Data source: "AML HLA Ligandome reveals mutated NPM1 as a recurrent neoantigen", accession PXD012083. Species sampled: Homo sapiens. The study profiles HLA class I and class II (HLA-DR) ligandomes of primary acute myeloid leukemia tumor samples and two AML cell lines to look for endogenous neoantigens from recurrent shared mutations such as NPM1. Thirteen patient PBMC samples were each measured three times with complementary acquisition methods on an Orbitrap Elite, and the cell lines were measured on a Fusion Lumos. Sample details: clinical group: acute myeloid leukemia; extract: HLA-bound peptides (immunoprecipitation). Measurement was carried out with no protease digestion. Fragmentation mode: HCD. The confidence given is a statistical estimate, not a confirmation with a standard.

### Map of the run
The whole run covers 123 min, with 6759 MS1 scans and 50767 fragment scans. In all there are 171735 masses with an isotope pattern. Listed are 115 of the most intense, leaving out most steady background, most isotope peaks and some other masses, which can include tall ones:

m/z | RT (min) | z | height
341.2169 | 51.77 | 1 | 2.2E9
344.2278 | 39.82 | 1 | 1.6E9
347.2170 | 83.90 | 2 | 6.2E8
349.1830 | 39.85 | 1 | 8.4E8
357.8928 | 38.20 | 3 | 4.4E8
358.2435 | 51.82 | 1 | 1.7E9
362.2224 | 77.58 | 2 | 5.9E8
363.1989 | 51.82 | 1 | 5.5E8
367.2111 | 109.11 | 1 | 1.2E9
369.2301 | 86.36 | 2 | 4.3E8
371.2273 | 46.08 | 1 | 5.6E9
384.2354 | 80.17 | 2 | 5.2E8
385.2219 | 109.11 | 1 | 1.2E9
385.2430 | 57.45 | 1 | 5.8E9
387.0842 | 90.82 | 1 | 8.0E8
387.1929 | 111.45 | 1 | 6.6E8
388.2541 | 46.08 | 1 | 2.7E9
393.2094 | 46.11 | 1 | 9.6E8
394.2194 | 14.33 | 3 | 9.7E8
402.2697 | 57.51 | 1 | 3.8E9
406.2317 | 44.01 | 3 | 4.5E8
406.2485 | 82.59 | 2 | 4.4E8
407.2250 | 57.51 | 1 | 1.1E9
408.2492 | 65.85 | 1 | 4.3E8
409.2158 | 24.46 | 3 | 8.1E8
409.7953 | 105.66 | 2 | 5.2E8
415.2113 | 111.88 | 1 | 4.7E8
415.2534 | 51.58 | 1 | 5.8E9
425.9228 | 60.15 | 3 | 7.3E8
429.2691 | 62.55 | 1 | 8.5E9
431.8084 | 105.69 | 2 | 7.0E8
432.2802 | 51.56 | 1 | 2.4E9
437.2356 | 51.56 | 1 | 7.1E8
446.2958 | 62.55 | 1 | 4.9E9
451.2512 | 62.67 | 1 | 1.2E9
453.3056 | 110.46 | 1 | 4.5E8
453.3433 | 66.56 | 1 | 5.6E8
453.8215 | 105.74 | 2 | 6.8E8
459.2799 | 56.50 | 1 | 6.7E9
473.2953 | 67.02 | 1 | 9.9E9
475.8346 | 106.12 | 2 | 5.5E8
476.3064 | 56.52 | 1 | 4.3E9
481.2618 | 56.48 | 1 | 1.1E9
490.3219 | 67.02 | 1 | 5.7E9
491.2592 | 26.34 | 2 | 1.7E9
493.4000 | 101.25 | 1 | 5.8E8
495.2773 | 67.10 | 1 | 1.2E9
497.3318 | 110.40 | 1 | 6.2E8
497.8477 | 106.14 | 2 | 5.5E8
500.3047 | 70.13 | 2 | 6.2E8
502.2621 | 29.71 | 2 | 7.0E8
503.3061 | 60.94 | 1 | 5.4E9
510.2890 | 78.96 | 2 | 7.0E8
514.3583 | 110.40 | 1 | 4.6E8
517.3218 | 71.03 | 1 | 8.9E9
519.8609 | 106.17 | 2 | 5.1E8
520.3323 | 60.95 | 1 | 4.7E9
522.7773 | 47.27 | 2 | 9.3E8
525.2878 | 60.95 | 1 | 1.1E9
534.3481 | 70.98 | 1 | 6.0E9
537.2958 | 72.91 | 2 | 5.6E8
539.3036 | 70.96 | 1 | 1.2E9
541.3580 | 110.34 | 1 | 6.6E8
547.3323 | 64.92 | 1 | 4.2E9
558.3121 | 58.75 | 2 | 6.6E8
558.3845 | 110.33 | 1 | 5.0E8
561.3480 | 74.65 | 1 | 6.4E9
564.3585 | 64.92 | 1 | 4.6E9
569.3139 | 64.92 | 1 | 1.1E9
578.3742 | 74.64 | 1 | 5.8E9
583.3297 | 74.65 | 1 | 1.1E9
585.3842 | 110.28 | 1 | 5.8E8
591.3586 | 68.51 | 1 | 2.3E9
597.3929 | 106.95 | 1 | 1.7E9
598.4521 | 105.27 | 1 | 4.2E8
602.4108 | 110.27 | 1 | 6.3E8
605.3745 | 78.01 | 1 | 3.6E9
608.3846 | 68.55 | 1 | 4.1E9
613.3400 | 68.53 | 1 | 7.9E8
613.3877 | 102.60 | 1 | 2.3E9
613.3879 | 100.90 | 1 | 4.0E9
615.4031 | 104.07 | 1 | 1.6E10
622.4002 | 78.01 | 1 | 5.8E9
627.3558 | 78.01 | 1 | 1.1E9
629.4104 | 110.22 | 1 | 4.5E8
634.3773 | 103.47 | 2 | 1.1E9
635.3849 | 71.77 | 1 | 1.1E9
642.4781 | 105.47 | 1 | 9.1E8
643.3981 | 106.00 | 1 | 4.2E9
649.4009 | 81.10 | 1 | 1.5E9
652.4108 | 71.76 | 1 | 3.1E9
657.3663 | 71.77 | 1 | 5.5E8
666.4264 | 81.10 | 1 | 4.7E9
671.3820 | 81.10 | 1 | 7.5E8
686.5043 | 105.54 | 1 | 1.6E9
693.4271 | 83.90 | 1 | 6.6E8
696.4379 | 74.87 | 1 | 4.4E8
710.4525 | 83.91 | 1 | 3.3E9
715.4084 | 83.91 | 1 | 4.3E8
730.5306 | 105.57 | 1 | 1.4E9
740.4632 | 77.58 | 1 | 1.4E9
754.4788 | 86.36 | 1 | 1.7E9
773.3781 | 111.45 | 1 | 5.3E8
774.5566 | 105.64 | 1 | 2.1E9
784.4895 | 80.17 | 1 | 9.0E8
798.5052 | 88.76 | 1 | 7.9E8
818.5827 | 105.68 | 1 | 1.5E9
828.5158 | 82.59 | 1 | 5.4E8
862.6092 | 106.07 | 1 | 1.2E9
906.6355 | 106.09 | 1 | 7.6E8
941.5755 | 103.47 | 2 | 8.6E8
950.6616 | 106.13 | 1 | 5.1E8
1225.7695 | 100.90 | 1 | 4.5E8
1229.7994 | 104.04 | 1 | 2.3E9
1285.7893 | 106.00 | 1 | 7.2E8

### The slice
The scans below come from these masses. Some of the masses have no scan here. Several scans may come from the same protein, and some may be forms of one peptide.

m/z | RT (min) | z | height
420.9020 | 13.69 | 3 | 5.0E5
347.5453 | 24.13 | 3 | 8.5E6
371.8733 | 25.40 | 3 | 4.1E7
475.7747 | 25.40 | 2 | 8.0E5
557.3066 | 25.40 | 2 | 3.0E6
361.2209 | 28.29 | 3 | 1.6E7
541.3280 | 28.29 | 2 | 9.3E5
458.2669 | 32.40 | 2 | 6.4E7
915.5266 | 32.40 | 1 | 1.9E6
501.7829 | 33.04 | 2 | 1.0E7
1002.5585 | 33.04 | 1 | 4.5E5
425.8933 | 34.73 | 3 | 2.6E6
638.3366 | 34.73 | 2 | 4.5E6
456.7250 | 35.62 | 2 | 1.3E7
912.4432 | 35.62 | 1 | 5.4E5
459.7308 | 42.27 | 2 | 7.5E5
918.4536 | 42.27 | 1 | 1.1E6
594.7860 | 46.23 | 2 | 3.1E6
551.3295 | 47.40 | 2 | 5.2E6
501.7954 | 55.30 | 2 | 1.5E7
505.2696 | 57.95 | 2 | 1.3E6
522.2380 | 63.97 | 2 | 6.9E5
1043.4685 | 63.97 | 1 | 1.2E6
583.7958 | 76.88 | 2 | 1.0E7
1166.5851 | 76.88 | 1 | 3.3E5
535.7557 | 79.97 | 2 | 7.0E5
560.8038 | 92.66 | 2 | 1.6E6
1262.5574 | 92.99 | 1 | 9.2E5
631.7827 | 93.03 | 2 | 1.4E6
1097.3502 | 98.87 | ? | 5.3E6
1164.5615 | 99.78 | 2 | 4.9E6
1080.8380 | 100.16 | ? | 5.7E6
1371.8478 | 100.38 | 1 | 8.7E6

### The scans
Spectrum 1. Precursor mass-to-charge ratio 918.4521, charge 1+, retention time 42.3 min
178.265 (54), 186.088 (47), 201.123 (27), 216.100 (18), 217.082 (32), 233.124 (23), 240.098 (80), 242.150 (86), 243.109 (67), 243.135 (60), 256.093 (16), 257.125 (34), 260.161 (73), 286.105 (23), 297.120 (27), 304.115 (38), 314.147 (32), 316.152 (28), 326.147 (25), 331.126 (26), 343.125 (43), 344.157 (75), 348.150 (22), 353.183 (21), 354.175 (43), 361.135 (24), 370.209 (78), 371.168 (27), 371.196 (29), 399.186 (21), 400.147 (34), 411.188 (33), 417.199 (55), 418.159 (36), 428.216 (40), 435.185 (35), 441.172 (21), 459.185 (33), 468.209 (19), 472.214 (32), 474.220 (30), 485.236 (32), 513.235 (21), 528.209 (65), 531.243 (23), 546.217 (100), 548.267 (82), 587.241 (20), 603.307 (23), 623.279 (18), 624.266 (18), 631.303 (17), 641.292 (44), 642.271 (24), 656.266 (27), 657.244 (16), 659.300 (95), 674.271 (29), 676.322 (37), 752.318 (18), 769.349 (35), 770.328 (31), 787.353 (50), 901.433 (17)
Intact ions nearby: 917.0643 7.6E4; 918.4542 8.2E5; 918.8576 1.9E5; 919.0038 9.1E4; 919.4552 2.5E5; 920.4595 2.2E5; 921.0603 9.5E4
Proposed sequence: ISDTGGQQL, 0.99
From: 1-phosphatidylinositol 3-phosphate 5-kinase (PIKFYVE, Q9Y2I7)
Identified fragments: 201.12: b2, 216.10: int(TGG), 242.15: y2-H2O, 243.11: int(GGQ), 260.16: y2, 286.11: int(SDT-H2O), 304.12: int(SDT), 314.15: int(GQQ), 316.15: b3, 331.13: int(DTGG), 344.16: int(TGGQ), 361.14: int(SDTG), 370.21: y3-H2O, 371.17: int(GGQQ), 399.19: b4-H2O, 417.20: b4, 428.22: y4-NH3, 474.22: b5, 485.24: y5-NH3, 513.24: b6-H2O, 531.24: b6, 603.31: y6, 631.30: a7, 641.29: b7-H2O, 642.27: b7-NH3, 659.30: b7, 769.35: b8-H2O, 770.33: b8-NH3, 787.35: b8, 901.43: parent-NH3

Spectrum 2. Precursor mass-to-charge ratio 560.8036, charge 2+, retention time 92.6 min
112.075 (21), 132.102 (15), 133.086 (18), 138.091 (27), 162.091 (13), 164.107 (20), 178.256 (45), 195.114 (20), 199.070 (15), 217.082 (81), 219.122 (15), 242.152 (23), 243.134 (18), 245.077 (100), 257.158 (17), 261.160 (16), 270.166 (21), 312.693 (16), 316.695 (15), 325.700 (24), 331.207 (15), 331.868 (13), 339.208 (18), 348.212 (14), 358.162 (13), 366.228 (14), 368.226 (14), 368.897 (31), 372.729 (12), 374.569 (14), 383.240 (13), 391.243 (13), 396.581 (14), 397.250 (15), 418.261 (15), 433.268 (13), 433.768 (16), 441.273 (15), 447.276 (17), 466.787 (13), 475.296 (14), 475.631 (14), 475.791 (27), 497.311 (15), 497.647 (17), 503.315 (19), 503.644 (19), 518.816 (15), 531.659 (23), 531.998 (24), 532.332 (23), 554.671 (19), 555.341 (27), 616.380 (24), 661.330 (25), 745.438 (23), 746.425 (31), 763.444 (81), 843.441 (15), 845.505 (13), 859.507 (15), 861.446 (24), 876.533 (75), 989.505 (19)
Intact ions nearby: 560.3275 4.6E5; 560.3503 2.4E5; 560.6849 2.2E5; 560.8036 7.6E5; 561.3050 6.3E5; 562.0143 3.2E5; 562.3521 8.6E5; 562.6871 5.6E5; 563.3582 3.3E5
Proposed sequence: DELFRLSQL, 0.99
From: TGF-beta-activated kinase 1 and MAP3K7-binding protein 1 (TAB1, Q15750)
Identified fragments: 132.10: y1, 217.08: a2, 242.15: y2-H2O, 243.13: y2-NH3, 245.08: b2, 358.16: b3, 616.38: y5, 661.33: b5, 745.44: y6-H2O, 746.43: y6-NH3, 763.44: y6, 843.44: b7-H2O, 859.51: y7-NH3, 861.45: b7, 876.53: y7, 989.51: b8

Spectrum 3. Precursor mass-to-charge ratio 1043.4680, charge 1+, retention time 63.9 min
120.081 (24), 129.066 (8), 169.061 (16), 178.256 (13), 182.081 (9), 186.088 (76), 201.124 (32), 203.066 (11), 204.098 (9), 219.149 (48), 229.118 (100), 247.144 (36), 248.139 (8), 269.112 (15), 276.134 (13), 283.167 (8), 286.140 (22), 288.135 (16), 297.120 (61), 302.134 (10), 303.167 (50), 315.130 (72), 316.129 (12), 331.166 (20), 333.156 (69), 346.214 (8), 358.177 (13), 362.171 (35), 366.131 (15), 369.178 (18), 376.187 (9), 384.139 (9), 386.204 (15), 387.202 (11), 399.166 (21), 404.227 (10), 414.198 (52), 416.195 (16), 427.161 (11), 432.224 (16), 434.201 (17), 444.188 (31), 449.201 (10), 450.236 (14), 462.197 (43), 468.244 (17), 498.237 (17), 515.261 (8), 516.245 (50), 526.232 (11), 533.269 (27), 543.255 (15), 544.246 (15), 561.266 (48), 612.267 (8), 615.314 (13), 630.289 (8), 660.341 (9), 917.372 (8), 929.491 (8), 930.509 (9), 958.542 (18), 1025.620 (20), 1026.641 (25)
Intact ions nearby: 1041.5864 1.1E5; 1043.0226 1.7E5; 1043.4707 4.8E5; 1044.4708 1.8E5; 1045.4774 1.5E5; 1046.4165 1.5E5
Proposed sequence: VEGQFVDSY, 0.99
From: GTP-binding protein Rheb (RHEB, Q15382)
Identified fragments: 120.08: immonium F, 182.08: y1, 201.12: a2, 229.12: b2, 269.11: y2, 286.14: b3, 297.12: int(EGQ-H2O), 302.13: int(VDS), 315.13: int(EGQ), 333.16: int(GQF), 362.17: int(FVD), 366.13: y3-H2O, 384.14: y3, 386.20: a4, 414.20: b4, 432.22: int(GQFV), 449.20: int(FVDS), 462.20: int(EGQF), 533.27: a5, 543.26: b5-H2O, 544.25: b5-NH3, 561.27: b5, 612.27: y5-H2O, 660.34: b6

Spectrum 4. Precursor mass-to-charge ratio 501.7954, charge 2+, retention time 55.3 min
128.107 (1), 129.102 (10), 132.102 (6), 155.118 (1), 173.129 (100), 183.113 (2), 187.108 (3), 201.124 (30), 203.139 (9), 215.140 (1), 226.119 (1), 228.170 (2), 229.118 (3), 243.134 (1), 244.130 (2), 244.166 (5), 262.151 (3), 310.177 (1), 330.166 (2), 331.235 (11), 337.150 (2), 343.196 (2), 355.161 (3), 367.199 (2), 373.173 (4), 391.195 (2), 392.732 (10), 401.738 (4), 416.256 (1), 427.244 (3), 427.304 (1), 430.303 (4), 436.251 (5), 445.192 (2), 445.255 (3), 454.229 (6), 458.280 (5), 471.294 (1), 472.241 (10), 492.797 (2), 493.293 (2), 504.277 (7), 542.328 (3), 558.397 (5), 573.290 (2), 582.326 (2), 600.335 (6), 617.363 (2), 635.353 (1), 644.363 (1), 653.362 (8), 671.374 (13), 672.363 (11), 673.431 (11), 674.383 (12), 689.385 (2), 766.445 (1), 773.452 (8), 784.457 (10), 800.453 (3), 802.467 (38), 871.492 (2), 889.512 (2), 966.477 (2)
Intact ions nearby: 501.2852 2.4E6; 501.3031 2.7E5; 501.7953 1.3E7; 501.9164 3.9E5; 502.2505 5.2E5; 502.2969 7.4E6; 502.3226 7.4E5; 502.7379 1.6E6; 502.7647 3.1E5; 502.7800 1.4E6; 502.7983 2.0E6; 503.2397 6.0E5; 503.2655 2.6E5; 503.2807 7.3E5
Proposed sequence: SIEDKVKAL, 0.99
From: Phosphatidylinositol 3,4,5-trisphosphate 5-phosphatase 1 (INPP5D, Q92835)
Identified fragments: 132.10: y1, 173.13: a2, 183.11: b2-H2O, 201.12: b2, 203.14: y2, 215.14: int(IE-CO), 228.17: int(KV), 243.13: int(IE), 244.13: int(DK), 330.17: b3, 331.24: y3, 343.20: int(DKV), 355.16: int(EDK-H2O), 373.17: int(EDK), 392.73: y7-H2O²⁺, 401.74: y7²⁺, 427.24: b8-H2O²⁺, 427.30: int(KVKA), 430.30: y4, 436.25: b8²⁺, 445.19: b4, 458.28: y8²⁺, 471.29: int(DKVK), 472.24: int(EDKV), 558.40: y5, 573.29: b5, 644.36: a6, 672.36: b6, 673.43: y6, 784.46: y7-H2O, 800.45: b7, 802.47: y7, 871.49: b8
Likely co-fragmented peptide: EVVGIIESR (2+, m/z 501.28): 229.12: b2, 262.15: y2, 391.20: y3, 504.28: y4, 617.36: y5, 674.38: y6, 773.45: y7

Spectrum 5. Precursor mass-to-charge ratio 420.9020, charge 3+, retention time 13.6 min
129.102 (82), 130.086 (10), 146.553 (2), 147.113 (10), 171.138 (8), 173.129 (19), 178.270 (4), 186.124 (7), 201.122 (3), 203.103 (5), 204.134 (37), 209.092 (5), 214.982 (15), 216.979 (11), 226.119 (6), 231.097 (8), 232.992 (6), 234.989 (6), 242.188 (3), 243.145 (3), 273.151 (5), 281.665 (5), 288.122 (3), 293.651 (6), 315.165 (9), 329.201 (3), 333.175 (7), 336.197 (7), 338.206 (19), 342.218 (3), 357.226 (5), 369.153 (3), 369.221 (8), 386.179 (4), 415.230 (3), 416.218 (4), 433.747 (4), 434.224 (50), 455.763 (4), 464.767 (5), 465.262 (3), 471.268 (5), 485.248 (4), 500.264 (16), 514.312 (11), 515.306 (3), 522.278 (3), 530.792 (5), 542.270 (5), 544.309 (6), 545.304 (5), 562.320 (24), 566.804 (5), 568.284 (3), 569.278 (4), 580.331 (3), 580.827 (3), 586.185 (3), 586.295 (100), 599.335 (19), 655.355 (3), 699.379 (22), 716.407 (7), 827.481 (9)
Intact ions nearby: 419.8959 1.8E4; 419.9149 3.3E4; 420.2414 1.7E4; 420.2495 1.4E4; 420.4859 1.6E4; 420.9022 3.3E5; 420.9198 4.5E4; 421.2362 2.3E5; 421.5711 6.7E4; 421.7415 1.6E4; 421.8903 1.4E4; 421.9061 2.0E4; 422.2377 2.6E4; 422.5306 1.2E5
Proposed sequence: TVRNDLKTEGK, 0.99
From: Ataxin-3 (ATXN3, P54252)
Identified fragments: 129.10: y1-H2O, 130.09: y1-NH3, 147.11: y1, 173.13: a2, 186.12: y2-H2O, 201.12: b2, 203.10: int(TE-CO), 204.13: y2, 231.10: int(TE), 242.19: int(LK), 273.15: y5-NH3²⁺, 281.67: y5²⁺, 288.12: int(TEG), 293.65: b5²⁺, 315.17: y3-H2O, 329.20: y6-H2O²⁺, 333.18: y3, 338.21: y6²⁺, 357.23: b3, 386.18: int(RND), 415.23: parent-NH3³⁺, 416.22: y4-H2O, 434.22: y4, 455.76: b8-H2O²⁺, 464.77: b8²⁺, 471.27: b4, 485.25: int(VRND), 522.28: y9-NH3²⁺, 530.79: y9²⁺, 544.31: y5-H2O, 562.32: y5, 568.28: b5-H2O, 580.33: y10²⁺, 580.83: y10²⁺ isotope, 586.30: b5, 699.38: b6, 827.48: b7

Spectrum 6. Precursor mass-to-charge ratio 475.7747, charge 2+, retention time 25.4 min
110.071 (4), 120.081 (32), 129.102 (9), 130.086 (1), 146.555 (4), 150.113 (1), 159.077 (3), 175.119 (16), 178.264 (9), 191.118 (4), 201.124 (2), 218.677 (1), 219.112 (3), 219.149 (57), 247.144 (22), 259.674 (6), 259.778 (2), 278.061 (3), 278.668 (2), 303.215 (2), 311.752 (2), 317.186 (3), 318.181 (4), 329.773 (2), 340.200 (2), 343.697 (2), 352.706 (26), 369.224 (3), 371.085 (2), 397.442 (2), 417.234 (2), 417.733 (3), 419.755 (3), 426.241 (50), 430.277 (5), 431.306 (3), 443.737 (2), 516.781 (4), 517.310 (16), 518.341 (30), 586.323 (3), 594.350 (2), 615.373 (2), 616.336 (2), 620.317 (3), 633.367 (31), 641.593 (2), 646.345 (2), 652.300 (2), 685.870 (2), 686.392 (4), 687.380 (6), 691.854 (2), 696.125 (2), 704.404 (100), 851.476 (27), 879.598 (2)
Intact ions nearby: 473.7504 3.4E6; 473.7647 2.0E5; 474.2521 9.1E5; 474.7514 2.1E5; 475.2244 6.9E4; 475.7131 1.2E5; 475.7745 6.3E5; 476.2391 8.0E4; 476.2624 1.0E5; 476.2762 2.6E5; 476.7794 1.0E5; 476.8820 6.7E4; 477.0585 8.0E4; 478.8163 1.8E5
Proposed sequence: VFADSKKR, 0.99
From: Phosphatidylinositol 3,4,5-trisphosphate 5-phosphatase 1 (INPP5D, Q92835)
Identified fragments: 120.08: immonium F, 175.12: y1, 191.12: int(FA-CO), 219.11: int(FA), 219.15: a2, 247.14: b2, 259.67: y4²⁺, 303.22: y2, 317.19: y5²⁺, 318.18: b3, 343.70: y6-H2O²⁺, 352.71: y6²⁺, 417.23: y7-H2O²⁺, 426.24: y7²⁺, 431.31: y3, 518.34: y4, 616.34: y5-NH3, 633.37: y5, 686.39: y6-H2O, 687.38: y6-NH3, 704.40: y6, 851.48: y7

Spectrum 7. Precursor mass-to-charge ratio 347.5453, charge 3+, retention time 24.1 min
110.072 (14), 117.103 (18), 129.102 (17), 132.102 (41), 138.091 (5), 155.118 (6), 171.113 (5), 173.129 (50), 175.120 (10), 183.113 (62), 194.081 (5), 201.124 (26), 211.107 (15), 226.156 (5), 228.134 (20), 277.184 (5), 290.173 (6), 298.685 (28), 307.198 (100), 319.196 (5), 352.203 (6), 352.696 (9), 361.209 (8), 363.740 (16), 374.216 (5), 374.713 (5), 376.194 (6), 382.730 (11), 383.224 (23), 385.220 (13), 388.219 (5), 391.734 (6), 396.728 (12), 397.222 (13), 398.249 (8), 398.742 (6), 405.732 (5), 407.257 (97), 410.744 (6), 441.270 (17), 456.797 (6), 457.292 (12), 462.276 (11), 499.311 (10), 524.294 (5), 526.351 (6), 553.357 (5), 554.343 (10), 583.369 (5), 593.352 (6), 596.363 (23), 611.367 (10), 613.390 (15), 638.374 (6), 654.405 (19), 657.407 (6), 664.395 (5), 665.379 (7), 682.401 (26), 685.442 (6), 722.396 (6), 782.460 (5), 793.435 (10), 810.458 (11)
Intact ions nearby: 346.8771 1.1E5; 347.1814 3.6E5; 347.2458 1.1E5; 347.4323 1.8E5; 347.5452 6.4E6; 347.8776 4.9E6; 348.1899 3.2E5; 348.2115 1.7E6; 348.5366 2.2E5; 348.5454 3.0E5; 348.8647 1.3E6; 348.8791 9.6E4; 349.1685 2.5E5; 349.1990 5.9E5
Proposed sequence: NIQRVAAGVL, 0.90
Identified fragments: 132.10: y1, 211.11: b2-NH3, 228.13: b2, 396.73: b8-H2O²⁺, 397.22: b8-NH3²⁺, 398.25: int(IQR), 398.74: y8-NH3²⁺, 405.73: b8²⁺, 407.26: y8²⁺, 583.37: a5, 593.35: b5-H2O, 611.37: b5, 654.41: a6, 664.40: b6-H2O, 665.38: b6-NH3, 682.40: b6, 685.44: y7, 782.46: a8, 793.44: b8-NH3, 810.46: b8

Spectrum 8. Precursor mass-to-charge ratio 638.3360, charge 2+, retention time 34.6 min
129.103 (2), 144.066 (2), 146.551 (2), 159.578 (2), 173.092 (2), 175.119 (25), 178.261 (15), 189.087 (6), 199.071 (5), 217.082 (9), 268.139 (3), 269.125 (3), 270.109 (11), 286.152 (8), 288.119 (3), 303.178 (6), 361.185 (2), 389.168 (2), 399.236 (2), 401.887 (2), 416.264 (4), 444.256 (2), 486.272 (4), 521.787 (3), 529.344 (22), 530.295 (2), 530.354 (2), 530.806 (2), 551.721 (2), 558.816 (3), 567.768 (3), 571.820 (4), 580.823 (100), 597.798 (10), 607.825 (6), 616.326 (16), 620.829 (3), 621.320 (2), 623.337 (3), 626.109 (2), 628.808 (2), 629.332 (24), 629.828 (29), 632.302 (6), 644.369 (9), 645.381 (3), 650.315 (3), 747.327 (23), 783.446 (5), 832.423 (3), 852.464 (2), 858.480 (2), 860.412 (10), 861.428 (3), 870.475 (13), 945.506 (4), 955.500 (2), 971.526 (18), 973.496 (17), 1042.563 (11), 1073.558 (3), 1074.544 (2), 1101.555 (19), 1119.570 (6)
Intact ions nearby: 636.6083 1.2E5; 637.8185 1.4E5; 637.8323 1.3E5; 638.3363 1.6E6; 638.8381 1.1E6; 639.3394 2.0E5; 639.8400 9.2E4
Proposed sequence: DTATSRDIIQR, 0.99
From: Neuron navigator 3 (NAV3, Q8IVL0)
Identified fragments: 173.09: int(TA), 175.12: y1, 189.09: a2, 199.07: b2-H2O, 217.08: b2, 270.11: b3-H2O, 286.15: y2-NH3, 288.12: b3, 303.18: y2, 389.17: b4, 399.24: y3-NH3, 416.26: y3, 444.26: y7²⁺, 486.27: y8-NH3²⁺, 521.79: y9-NH3²⁺, 529.34: y4, 530.30: y9²⁺, 571.82: y10-H2O²⁺, 580.82: y10²⁺, 629.33: parent-H2O²⁺, 629.83: parent-NH3²⁺, 632.30: b6, 644.37: y5, 747.33: b7, 783.45: y6-NH3, 860.41: b8, 870.48: y7-NH3, 945.51: a9, 971.53: y8-NH3, 973.50: b9, 1042.56: y9-NH3, 1073.56: a10, 1101.56: b10

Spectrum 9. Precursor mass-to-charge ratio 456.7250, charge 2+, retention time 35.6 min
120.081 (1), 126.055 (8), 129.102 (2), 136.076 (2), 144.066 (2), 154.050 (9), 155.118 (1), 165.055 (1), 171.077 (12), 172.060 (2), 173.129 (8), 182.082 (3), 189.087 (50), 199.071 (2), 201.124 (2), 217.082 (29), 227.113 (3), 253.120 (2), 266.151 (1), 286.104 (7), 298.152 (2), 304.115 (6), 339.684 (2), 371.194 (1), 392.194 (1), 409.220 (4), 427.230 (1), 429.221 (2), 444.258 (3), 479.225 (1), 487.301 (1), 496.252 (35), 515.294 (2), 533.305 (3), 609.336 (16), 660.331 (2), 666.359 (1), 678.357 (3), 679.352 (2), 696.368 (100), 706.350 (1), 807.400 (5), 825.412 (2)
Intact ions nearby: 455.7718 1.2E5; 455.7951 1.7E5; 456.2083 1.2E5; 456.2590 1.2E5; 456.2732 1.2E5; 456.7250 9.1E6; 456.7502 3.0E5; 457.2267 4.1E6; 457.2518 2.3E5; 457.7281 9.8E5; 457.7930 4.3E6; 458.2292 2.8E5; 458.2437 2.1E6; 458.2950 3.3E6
Proposed sequence: SESISRAY, 0.99
From: Phosphatidylinositol 3,4,5-trisphosphate 5-phosphatase 1 (INPP5D, Q92835)
Identified fragments: 136.08: immonium Y, 173.13: int(SI-CO), 182.08: y1, 189.09: a2, 199.07: b2-H2O, 201.12: int(SI), 217.08: b2, 253.12: y2, 286.10: b3-H2O, 304.12: b3, 339.68: y6-H2O²⁺, 392.19: y3-NH3, 409.22: y3, 444.26: int(SISR), 479.23: y4-NH3, 496.25: y4, 609.34: y5, 660.33: b6, 678.36: y6-H2O, 696.37: y6, 807.40: y7-H2O, 825.41: y7

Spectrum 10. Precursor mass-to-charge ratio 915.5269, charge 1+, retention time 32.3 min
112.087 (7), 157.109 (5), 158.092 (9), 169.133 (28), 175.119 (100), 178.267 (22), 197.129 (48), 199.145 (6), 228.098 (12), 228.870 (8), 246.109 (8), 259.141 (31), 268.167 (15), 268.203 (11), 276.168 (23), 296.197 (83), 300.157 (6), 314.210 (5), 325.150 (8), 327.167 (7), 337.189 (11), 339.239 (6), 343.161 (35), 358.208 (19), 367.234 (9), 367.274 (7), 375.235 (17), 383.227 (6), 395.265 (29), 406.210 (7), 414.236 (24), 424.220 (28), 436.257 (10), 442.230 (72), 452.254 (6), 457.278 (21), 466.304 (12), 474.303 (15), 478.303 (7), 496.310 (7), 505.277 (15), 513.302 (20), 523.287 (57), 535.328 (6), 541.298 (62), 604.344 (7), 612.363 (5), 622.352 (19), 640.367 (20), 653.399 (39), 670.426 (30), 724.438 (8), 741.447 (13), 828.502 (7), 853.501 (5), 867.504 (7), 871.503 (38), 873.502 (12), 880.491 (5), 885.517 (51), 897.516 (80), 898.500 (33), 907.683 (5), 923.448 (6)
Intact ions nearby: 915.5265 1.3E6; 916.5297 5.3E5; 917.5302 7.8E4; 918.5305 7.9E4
Proposed sequence: SSAPVVVTR, 0.99
From: Forkhead box protein K1 (FOXK1, P85037)
Identified fragments: 112.09: immonium R-NH3, 157.11: y1-H2O, 169.13: int(PV-CO), 175.12: y1, 197.13: int(PV), 199.15: int(VV), 246.11: b3, 268.17: int(APV), 276.17: y2, 296.20: int(PVV), 325.15: b4-H2O, 343.16: b4, 367.23: int(APVV), 375.24: y3, 395.27: int(PVVV), 414.24: a5, 424.22: b5-H2O, 442.23: b5, 457.28: y4-NH3, 474.30: y4, 496.31: int(PVVVT), 513.30: a6, 523.29: b6-H2O, 541.30: b6, 622.35: b7-H2O, 640.37: b7, 653.40: y6-NH3, 670.43: y6, 724.44: y7-NH3, 828.50: y8, 897.52: parent-H2O, 898.50: parent-NH3

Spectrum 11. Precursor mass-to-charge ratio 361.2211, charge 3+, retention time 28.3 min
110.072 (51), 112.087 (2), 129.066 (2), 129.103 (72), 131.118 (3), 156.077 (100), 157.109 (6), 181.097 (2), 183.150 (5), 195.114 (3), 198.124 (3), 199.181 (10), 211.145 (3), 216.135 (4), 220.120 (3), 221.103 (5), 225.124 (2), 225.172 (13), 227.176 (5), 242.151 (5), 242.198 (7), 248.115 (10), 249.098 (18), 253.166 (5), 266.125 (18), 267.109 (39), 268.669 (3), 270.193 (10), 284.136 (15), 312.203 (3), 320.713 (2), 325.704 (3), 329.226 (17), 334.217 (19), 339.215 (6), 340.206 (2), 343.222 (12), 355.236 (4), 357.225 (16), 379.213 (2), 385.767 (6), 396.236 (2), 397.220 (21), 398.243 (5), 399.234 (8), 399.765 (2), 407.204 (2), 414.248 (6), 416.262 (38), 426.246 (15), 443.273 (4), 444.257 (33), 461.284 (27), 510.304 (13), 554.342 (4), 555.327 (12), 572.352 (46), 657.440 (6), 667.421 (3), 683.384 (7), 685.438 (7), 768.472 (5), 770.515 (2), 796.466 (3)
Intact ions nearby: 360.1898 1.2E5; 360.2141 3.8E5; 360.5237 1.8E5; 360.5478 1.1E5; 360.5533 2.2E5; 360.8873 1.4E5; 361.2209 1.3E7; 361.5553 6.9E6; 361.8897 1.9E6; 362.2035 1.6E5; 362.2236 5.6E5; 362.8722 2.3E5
Proposed sequence: RLSSKLIQH, 0.98
From: Zinc finger protein 7 (ZNF7, P17097)
Identified fragments: 110.07: immonium H, 112.09: immonium R-NH3, 156.08: y1, 198.12: int(SK-H2O), 199.18: int(LI-CO), 216.14: int(SK), 227.18: int(LI), 242.15: int(IQ), 242.20: a2, 253.17: b2-NH3, 266.13: y2-H2O, 267.11: y2-NH3, 270.19: b2, 284.14: y2, 329.23: a3, 334.22: b6-H2O²⁺, 339.22: b3-H2O, 343.22: b6²⁺, 355.24: int(LIQ), 357.23: b3, 397.22: y3, 399.77: b7²⁺, 416.26: a4, 426.25: b4-H2O, 444.26: b4, 510.30: y4, 554.34: b5-H2O, 555.33: b5-NH3, 572.35: b5, 657.44: a6, 667.42: b6-H2O, 685.44: b6

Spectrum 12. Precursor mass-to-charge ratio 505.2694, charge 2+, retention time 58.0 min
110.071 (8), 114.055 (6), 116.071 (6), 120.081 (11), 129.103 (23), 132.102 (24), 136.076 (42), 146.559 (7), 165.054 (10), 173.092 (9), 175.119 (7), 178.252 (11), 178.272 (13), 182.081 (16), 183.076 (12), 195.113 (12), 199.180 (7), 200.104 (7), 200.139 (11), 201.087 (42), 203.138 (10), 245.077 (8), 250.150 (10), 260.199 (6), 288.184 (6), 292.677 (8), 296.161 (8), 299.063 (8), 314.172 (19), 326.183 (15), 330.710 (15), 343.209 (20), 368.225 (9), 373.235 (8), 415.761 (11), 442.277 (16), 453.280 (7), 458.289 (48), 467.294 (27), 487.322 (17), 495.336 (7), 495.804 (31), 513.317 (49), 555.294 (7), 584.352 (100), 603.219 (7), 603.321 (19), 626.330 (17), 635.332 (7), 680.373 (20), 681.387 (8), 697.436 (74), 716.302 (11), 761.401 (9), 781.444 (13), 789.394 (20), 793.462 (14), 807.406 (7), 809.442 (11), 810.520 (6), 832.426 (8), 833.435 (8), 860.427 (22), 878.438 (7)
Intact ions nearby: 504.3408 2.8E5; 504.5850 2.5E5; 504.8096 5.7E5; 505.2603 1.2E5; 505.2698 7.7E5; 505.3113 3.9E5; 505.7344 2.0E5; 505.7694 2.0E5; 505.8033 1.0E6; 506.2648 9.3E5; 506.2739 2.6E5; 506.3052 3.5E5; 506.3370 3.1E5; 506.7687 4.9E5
Proposed sequence: ESISRAYAL, 0.75 or something unlisted, 0.25
From: Phosphatidylinositol 3,4,5-trisphosphate 5-phosphatase 1 (INPP5D, Q92835), if the peptide is right
Identified fragments: 132.10: y1, 136.08: immonium Y, 203.14: y2, 555.29: b5-H2O, 626.33: b6-H2O, 680.37: y6, 789.39: b7-H2O, 793.46: y7, 807.41: b7, 860.43: b8-H2O, 878.44: b8
Likely co-fragmented peptide: EAILAAVPAR (2+, m/z 505.80): 175.12: y1, 201.09: b2, 314.17: b3, 343.21: y3, 442.28: y4, 513.32: y5, 584.35: y6, 697.44: y7, 810.52: y8

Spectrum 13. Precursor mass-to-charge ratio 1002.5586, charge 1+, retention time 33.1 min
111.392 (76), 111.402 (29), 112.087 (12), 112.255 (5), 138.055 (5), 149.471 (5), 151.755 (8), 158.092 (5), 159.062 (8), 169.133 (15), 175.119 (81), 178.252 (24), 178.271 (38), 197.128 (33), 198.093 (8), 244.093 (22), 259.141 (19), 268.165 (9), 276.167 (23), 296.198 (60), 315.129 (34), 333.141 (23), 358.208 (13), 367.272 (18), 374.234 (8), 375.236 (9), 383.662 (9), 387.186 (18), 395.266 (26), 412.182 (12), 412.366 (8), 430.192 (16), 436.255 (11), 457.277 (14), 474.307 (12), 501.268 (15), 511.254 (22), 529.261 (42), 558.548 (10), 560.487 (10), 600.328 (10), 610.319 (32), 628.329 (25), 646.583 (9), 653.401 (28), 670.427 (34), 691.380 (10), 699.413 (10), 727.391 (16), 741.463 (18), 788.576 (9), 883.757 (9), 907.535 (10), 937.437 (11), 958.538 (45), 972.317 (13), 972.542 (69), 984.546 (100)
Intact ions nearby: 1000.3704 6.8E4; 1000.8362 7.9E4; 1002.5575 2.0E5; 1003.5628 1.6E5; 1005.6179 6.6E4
Compared with scan 10, this peptide measures about 87.03 Da heavier. Shared peaks include that scan's y1, y2, y3, y4 and y6. Shifted by that mass: scan 10's b3 to 333.14 (b4 here), b4 to 430.19 (b5 here), b5 to 529.26 (b6 here), b6 to 628.33 (b7 here), b7 to 727.39 (b8 here).
Proposed sequence: SSSAPVVVTR, 0.99
From: Forkhead box protein K1 (FOXK1, P85037)
Identified fragments: 112.09: immonium R-NH3, 175.12: y1, 268.17: int(APV), 276.17: y2, 296.20: int(PVV), 333.14: b4, 375.24: y3, 395.27: int(PVVV), 412.18: b5-H2O, 430.19: b5, 474.31: y4, 501.27: a6, 511.25: b6-H2O, 529.26: b6, 610.32: b7-H2O, 628.33: b7, 653.40: y6-NH3, 670.43: y6, 727.39: b8, 741.46: y7, 984.55: parent-H2O

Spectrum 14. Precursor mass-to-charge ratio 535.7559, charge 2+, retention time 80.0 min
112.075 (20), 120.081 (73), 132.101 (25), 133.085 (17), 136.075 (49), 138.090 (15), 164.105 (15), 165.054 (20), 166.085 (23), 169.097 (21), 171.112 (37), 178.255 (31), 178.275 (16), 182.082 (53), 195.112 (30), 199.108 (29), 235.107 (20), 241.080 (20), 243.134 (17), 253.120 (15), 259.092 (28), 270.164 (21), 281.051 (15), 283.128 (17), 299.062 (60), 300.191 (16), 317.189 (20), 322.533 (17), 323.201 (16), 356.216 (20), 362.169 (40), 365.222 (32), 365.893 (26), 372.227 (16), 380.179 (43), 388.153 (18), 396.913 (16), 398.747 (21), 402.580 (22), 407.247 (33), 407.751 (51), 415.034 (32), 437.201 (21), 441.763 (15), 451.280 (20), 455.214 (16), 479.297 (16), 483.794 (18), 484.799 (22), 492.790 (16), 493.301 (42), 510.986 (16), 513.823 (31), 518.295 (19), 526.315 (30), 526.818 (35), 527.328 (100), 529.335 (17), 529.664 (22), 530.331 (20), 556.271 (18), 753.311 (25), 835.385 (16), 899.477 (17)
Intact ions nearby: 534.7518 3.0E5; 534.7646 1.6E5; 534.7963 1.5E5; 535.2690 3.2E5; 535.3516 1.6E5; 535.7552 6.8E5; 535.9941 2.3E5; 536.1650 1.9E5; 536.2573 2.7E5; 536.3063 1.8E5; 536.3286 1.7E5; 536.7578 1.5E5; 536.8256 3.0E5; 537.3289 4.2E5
Proposed sequence: EEITFAPTY, 0.65 or something unlisted, 0.35
From: Phosphatidylinositol 3,4,5-trisphosphate 5-phosphatase 1 (INPP5D, Q92835), if the peptide is right
Identified fragments: 120.08: immonium F, 136.08: immonium Y, 182.08: y1, 241.08: b2-H2O, 259.09: b2, 283.13: y2, 362.17: y3-H2O, 380.18: y3, 455.21: b4-H2O

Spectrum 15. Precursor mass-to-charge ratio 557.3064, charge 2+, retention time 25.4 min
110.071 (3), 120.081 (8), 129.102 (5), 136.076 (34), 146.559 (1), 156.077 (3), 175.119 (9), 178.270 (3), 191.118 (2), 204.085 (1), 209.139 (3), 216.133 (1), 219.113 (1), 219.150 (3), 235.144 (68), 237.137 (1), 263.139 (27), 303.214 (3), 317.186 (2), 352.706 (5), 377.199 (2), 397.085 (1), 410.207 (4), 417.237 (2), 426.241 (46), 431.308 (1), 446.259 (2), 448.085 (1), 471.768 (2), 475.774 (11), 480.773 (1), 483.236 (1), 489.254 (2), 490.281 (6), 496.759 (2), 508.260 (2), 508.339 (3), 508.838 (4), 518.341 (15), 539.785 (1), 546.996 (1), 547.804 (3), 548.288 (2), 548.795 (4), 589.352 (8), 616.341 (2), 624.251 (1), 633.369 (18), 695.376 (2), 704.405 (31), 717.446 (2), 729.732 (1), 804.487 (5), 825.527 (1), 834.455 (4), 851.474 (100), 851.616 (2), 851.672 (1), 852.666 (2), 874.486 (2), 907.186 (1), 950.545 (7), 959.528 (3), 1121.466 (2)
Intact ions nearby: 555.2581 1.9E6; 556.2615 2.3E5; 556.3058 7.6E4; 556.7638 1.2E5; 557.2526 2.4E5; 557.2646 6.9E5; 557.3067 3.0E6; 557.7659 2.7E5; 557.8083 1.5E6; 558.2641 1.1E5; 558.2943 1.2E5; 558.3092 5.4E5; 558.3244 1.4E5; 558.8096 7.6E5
Compared with scan 6, this peptide measures about 163.06 Da heavier. Shared peaks include that scan's y3, y4, y5, y5²⁺, y6, y6²⁺, y7 and y7²⁺. Moved by the same mass: scan 6's b2 to 410.21 (b3 here).
Proposed sequence: YVFADSKKR, 0.99
From: Phosphatidylinositol 3,4,5-trisphosphate 5-phosphatase 1 (INPP5D, Q92835)
Identified fragments: 120.08: immonium F, 136.08: immonium Y, 175.12: y1, 191.12: int(FA-CO), 216.13: int(SK), 219.11: int(FA), 235.14: a2, 263.14: b2, 303.21: y2, 317.19: y5²⁺, 352.71: y6²⁺, 410.21: b3, 417.24: y7-H2O²⁺, 426.24: y7²⁺, 431.31: y3, 475.77: y8²⁺, 518.34: y4, 548.80: parent-NH3²⁺, 616.34: y5-NH3, 633.37: y5, 704.41: y6, 834.46: y7-NH3, 851.47: y7, 950.55: y8

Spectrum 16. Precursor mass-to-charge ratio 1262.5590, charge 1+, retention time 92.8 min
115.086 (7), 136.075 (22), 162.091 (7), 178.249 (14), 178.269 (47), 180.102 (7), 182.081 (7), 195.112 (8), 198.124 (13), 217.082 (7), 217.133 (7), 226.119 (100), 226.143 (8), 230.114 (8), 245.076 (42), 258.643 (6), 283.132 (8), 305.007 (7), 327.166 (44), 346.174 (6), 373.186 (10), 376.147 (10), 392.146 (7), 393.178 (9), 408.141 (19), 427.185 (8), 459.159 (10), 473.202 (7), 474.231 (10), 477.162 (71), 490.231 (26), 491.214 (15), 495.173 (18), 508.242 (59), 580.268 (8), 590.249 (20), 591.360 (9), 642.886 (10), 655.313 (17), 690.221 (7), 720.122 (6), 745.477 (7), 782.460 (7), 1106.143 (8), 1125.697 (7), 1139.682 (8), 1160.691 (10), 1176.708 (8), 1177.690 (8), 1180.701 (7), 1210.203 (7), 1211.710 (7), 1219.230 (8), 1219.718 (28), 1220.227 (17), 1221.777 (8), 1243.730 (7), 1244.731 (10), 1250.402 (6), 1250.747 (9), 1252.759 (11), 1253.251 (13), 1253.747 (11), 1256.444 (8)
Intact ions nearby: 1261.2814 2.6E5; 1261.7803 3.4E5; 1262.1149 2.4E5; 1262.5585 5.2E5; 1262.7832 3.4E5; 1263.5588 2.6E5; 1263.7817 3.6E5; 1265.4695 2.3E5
Proposed sequence: DEYSIFPQTY, 0.99
From: GTP-binding protein Rheb (RHEB, Q15382)
Identified fragments: 136.08: immonium Y, 182.08: y1, 217.08: a2, 245.08: b2, 283.13: y2, 327.17: int(PQT), 373.19: int(FPQ), 393.18: y3-H2O, 408.14: b3, 490.23: y4-H2O, 495.17: b4, 508.24: y4, 590.25: b5-H2O, 655.31: y5

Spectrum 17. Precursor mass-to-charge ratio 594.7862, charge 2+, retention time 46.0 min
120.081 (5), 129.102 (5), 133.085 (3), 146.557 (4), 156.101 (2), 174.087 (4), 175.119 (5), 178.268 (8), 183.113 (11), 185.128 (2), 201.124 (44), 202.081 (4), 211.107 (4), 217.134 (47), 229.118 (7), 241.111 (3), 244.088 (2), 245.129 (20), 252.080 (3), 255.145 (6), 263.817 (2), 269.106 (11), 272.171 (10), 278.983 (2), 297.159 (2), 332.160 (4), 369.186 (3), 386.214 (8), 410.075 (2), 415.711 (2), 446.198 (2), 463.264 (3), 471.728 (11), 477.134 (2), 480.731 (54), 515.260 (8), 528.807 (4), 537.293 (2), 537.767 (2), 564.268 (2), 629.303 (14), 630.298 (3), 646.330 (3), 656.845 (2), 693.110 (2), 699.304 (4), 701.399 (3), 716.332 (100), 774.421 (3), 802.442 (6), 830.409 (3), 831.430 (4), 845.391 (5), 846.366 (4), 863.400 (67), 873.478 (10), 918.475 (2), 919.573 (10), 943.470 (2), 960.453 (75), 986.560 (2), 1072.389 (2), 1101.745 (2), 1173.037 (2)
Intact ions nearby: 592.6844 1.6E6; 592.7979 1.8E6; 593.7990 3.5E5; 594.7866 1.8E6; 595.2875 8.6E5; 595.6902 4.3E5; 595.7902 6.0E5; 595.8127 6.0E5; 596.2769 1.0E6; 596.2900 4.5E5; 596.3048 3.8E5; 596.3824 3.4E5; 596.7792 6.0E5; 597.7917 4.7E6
Proposed sequence: EVPFSNENPR, 0.99
From: Phosphatidylinositol 3,4,5-trisphosphate 5-phosphatase 1 (INPP5D, Q92835)
Identified fragments: 120.08: immonium F, 174.09: int(SN-CO), 175.12: y1, 201.12: a2, 202.08: int(SN), 211.11: b2-H2O, 217.13: int(PF-CO), 229.12: b2, 245.13: int(PF), 255.15: y2-NH3, 272.17: y2, 332.16: int(PFS), 369.19: y3-NH3, 386.21: y3, 471.73: y8-H2O²⁺, 480.73: y8²⁺, 515.26: y4, 629.30: y5, 699.30: y6-NH3, 716.33: y6, 845.39: y7-H2O, 846.37: y7-NH3, 863.40: y7, 960.45: y8

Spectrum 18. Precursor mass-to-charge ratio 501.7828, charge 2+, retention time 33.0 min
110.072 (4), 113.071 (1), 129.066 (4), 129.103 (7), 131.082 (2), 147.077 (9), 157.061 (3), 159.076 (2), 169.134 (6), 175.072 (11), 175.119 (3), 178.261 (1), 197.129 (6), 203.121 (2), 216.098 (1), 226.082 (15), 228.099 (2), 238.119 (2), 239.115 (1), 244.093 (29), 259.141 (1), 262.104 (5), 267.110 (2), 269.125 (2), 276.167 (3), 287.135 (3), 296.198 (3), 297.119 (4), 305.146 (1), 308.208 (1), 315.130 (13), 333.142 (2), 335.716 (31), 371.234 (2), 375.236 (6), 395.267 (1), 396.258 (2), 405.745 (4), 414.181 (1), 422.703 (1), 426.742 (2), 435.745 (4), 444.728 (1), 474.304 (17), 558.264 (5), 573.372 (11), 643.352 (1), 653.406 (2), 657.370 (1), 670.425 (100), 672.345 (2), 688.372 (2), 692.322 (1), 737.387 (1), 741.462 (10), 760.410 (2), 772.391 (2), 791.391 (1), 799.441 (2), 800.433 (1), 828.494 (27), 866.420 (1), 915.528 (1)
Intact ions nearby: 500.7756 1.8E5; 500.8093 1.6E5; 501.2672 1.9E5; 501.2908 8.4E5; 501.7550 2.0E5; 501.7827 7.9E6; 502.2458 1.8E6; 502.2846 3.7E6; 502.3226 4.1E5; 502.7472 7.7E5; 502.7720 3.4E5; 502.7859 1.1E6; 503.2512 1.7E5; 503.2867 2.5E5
The same neutral mass as scan 13, at another charge and at about the same time. The peaks in common include scan 13's b4, y1, y2, y3, y4, y6 and y7.
Proposed sequence: SSSAPVVVTR, 0.99
From: Forkhead box protein K1 (FOXK1, P85037)
Identified fragments: 131.08: int(SA-CO), 147.08: a2, 157.06: b2-H2O, 159.08: int(SA), 169.13: int(PV-CO), 175.07: b2, 175.12: y1, 197.13: int(PV), 244.09: b3-H2O, 259.14: y2-NH3, 262.10: b3, 276.17: y2, 296.20: int(PVV), 305.15: a4, 315.13: b4-H2O, 333.14: b4, 335.72: y6²⁺, 371.23: y7²⁺, 375.24: y3, 395.27: int(PVVV), 405.75: y8-H2O²⁺, 474.30: y4, 573.37: y5, 670.43: y6, 741.46: y7, 828.49: y8, 915.53: y9

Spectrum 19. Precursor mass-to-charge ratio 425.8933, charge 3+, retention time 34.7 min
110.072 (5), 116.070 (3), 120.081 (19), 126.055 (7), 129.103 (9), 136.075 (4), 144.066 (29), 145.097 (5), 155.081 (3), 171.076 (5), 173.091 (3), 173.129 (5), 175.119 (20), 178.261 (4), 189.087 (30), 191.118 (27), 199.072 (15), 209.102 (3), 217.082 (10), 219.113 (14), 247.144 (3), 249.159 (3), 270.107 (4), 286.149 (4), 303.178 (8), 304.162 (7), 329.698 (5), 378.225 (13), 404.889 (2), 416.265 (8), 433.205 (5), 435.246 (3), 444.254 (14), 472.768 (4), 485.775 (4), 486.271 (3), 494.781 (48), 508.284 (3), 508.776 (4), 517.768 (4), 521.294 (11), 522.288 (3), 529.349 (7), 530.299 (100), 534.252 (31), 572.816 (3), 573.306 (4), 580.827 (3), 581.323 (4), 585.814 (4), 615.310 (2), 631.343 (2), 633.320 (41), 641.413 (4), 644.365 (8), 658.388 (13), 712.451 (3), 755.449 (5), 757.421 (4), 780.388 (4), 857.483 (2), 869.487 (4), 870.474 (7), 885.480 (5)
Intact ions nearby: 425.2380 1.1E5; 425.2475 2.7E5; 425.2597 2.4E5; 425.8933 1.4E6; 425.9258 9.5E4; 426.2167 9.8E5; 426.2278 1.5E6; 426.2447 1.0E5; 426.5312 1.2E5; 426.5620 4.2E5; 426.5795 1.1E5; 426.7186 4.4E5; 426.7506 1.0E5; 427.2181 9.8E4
Same neutral mass as scan 8, in a different charge state and at about the same time. Recurring here: that scan's y1, y2, y3, y4, y5, y7²⁺, y9²⁺ and y10²⁺.
Proposed sequence: DTATSRDIIQR, 0.99
From: Neuron navigator 3 (NAV3, Q8IVL0)
Identified fragments: 145.10: int(TA-CO), 155.08: int(TA-H2O), 173.09: int(TA), 175.12: y1, 189.09: a2, 199.07: b2-H2O, 217.08: b2, 270.11: b3-H2O, 286.15: y2-NH3, 303.18: y2, 416.27: y3, 435.25: y7-H2O²⁺, 444.25: y7²⁺, 485.78: y8-H2O²⁺, 486.27: y8-NH3²⁺, 494.78: y8²⁺, 521.29: y9-H2O²⁺, 529.35: y4, 530.30: y9²⁺, 580.83: y10²⁺, 644.37: y5, 869.49: y7-H2O, 870.47: y7-NH3

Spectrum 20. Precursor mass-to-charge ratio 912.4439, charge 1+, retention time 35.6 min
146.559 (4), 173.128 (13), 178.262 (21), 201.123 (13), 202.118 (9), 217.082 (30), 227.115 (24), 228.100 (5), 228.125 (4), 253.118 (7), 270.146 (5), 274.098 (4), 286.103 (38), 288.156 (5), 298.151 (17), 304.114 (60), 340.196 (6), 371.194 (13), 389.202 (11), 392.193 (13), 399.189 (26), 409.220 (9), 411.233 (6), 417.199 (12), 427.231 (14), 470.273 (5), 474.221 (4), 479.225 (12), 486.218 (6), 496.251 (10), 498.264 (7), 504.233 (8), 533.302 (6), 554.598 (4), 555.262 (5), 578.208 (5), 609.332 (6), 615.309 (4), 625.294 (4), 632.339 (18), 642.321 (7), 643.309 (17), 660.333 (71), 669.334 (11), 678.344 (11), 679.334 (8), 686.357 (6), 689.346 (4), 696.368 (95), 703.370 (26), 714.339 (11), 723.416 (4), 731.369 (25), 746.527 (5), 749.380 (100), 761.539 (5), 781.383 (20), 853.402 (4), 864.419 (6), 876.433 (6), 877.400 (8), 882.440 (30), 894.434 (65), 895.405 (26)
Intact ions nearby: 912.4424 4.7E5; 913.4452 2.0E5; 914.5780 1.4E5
Same neutral mass as scan 9, in a different charge state and at about the same time. The peaks in common include that scan's b2, b3, b6, y2, y3, y4, y5 and y6.
Proposed sequence: SESISRAY, 0.99
From: Phosphatidylinositol 3,4,5-trisphosphate 5-phosphatase 1 (INPP5D, Q92835)
Identified fragments: 173.13: int(SI-CO), 201.12: int(SI), 217.08: b2, 253.12: y2, 270.15: int(SIS-H2O), 288.16: int(SIS), 304.11: b3, 389.20: a4, 399.19: b4-H2O, 409.22: y3, 417.20: b4, 479.23: y4-NH3, 486.22: b5-H2O, 496.25: y4, 504.23: b5, 609.33: y5, 632.34: a6, 642.32: b6-H2O, 643.31: b6-NH3, 660.33: b6, 696.37: y6, 703.37: a7, 714.34: b7-NH3, 731.37: b7, 894.43: parent-H2O

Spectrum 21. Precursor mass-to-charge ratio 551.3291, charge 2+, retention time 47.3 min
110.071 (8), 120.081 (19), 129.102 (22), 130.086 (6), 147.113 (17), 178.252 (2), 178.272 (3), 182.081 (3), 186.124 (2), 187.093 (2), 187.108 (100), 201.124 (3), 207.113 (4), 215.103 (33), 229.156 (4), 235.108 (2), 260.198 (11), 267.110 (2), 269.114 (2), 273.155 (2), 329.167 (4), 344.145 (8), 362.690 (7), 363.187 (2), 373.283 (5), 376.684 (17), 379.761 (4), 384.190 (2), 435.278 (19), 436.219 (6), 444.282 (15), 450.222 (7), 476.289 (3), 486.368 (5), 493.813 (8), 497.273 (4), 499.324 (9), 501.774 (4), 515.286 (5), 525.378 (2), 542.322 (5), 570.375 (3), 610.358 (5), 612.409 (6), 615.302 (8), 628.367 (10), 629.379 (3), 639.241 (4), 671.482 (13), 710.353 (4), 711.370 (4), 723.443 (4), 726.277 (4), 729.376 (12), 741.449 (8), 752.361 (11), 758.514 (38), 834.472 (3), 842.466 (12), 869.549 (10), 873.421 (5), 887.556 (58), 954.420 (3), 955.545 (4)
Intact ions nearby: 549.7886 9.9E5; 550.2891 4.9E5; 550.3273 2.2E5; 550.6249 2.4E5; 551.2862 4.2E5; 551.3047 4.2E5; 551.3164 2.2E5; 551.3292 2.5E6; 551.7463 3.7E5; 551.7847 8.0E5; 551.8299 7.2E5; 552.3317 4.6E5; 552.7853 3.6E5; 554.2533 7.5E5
Proposed sequence: DVESGKLIIK, 0.99
From: Phosphatidylinositol 3,4,5-trisphosphate 5-phosphatase 1 (INPP5D, Q92835)
Identified fragments: 129.10: y1-H2O, 130.09: y1-NH3, 147.11: y1, 186.12: int(GK), 187.11: a2, 215.10: b2, 260.20: y2, 273.16: int(SGK), 344.15: b3, 373.28: y3, 379.76: y7²⁺, 435.28: y8-H2O²⁺, 444.28: y8²⁺, 486.37: y4, 493.81: y9²⁺, 542.32: parent-H2O²⁺, 671.48: y6, 711.37: b7-H2O, 729.38: b7, 758.51: y7, 842.47: b8, 869.55: y8-H2O, 887.56: y8, 955.55: b9

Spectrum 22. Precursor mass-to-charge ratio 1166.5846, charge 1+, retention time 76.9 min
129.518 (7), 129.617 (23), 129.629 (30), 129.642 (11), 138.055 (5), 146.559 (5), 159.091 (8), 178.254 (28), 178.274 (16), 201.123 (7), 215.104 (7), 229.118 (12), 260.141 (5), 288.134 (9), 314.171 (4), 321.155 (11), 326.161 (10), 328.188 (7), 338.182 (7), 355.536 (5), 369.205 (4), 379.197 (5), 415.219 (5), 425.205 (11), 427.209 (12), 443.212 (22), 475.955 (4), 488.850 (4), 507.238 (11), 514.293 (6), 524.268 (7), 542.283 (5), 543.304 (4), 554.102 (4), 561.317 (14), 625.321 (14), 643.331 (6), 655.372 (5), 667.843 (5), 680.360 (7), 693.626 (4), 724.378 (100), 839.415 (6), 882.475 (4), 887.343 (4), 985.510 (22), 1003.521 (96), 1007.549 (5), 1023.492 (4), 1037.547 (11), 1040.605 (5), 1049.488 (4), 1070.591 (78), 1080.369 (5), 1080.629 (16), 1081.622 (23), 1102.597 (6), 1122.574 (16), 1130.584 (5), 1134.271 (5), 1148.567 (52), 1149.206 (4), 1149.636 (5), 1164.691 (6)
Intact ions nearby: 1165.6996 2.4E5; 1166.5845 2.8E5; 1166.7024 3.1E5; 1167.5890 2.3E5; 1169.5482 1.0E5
Proposed sequence: EVVDVTWRY, 0.99
From: Peptide-N(4)-(N-acetyl-beta-glucosaminyl)asparagine amidase (NGLY1, Q96IV0)
Identified fragments: 159.09: immonium W, 201.12: a2, 229.12: b2, 314.17: int(VVD), 328.19: b3, 338.18: y2, 415.22: a4, 425.21: b4-H2O, 443.21: b4, 524.27: y3, 542.28: b5, 543.30: int(VTWR), 643.33: b6, 724.38: y5, 839.42: y6, 985.51: b8, 1037.55: y8, 1148.57: parent-H2O

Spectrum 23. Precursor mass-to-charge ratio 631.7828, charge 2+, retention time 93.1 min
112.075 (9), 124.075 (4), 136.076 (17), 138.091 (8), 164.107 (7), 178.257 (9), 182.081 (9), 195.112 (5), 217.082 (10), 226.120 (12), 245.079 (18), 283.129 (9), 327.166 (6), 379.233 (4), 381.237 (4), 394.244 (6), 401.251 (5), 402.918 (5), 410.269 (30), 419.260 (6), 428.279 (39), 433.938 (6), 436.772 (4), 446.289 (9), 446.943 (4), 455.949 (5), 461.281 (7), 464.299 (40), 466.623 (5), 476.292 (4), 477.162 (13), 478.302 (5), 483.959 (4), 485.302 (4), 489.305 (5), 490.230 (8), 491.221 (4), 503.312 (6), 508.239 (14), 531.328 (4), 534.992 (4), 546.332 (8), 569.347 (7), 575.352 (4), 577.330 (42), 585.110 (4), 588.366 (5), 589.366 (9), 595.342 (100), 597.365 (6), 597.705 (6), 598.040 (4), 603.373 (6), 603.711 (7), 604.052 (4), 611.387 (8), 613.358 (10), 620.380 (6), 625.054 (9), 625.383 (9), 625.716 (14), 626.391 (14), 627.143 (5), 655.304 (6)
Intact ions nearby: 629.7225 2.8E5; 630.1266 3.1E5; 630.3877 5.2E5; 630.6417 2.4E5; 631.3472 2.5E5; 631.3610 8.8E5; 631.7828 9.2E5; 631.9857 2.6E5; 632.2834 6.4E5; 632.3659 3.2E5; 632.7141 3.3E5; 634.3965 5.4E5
The same neutral mass as scan 16, in a different charge state and at about the same time. Recurring here: that scan's b2, y1, y2, y4 and y5.
Proposed sequence: DEYSIFPQTY, 0.99
From: GTP-binding protein Rheb (RHEB, Q15382)
Identified fragments: 136.08: immonium Y, 182.08: y1, 217.08: a2, 245.08: b2, 283.13: y2, 477.16: b4-H2O, 490.23: y4-H2O, 508.24: y4, 655.30: y5

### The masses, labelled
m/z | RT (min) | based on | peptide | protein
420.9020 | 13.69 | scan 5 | TVRNDLKTEGK | ATXN3
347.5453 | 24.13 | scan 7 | NIQRVAAGVL | -
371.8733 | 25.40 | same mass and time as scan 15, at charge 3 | YVFADSKKR | INPP5D
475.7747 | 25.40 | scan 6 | VFADSKKR | INPP5D
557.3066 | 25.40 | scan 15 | YVFADSKKR | INPP5D
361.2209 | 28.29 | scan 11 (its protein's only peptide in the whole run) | RLSSKLIQH | ZNF7 (rests on one peptide)
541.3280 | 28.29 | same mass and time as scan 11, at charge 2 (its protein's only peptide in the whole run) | RLSSKLIQH | ZNF7 (rests on one peptide)
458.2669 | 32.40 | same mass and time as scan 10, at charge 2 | SSAPVVVTR | FOXK1
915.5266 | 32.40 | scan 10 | SSAPVVVTR | FOXK1
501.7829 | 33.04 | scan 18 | SSSAPVVVTR | FOXK1
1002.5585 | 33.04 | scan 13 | SSSAPVVVTR | FOXK1
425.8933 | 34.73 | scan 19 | DTATSRDIIQR | NAV3
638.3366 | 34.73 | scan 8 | DTATSRDIIQR | NAV3
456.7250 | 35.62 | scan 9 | SESISRAY | INPP5D
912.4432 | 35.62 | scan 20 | SESISRAY | INPP5D
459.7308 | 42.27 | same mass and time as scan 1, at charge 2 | ISDTGGQQL | PIKFYVE
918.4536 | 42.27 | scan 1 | ISDTGGQQL | PIKFYVE
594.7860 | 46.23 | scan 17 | EVPFSNENPR | INPP5D
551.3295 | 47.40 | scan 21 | DVESGKLIIK | INPP5D
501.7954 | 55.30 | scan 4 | SIEDKVKAL | INPP5D
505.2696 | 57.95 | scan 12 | ESISRAYAL (uncertain) | INPP5D, if the peptide is right
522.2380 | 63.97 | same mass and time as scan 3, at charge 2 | VEGQFVDSY | RHEB
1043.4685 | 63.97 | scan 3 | VEGQFVDSY | RHEB
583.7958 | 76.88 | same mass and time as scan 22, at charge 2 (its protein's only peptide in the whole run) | EVVDVTWRY | NGLY1 (rests on one peptide)
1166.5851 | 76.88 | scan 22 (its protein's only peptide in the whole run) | EVVDVTWRY | NGLY1 (rests on one peptide)
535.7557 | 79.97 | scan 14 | EEITFAPTY (uncertain) | INPP5D, if the peptide is right
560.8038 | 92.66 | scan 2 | DELFRLSQL | TAB1
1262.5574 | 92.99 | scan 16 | DEYSIFPQTY | RHEB
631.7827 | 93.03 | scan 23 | DEYSIFPQTY | RHEB
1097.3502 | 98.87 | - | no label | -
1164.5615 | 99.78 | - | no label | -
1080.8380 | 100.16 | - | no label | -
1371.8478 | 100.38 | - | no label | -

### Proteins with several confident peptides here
- Scans 3, 16 and 23: 2 peptides of GTP-binding protein Rheb (RHEB, Q15382). These scans cover residues 27-35 and 65-74 of its 184 residues.
- Scans 4, 6, 9, 15, 17, 20 and 21: 6 peptides of Phosphatidylinositol 3,4,5-trisphosphate 5-phosphatase 1 (INPP5D, Q92835). These scans cover residues 33-40, 142-151, 274-282, 319-328 and 373-381 of its 1189 residues. Scans 12 and 14 may belong here too.
- Scans 10, 13 and 18: 2 peptides of Forkhead box protein K1 (FOXK1, P85037). These scans cover residues 654-663 of its 733 residues.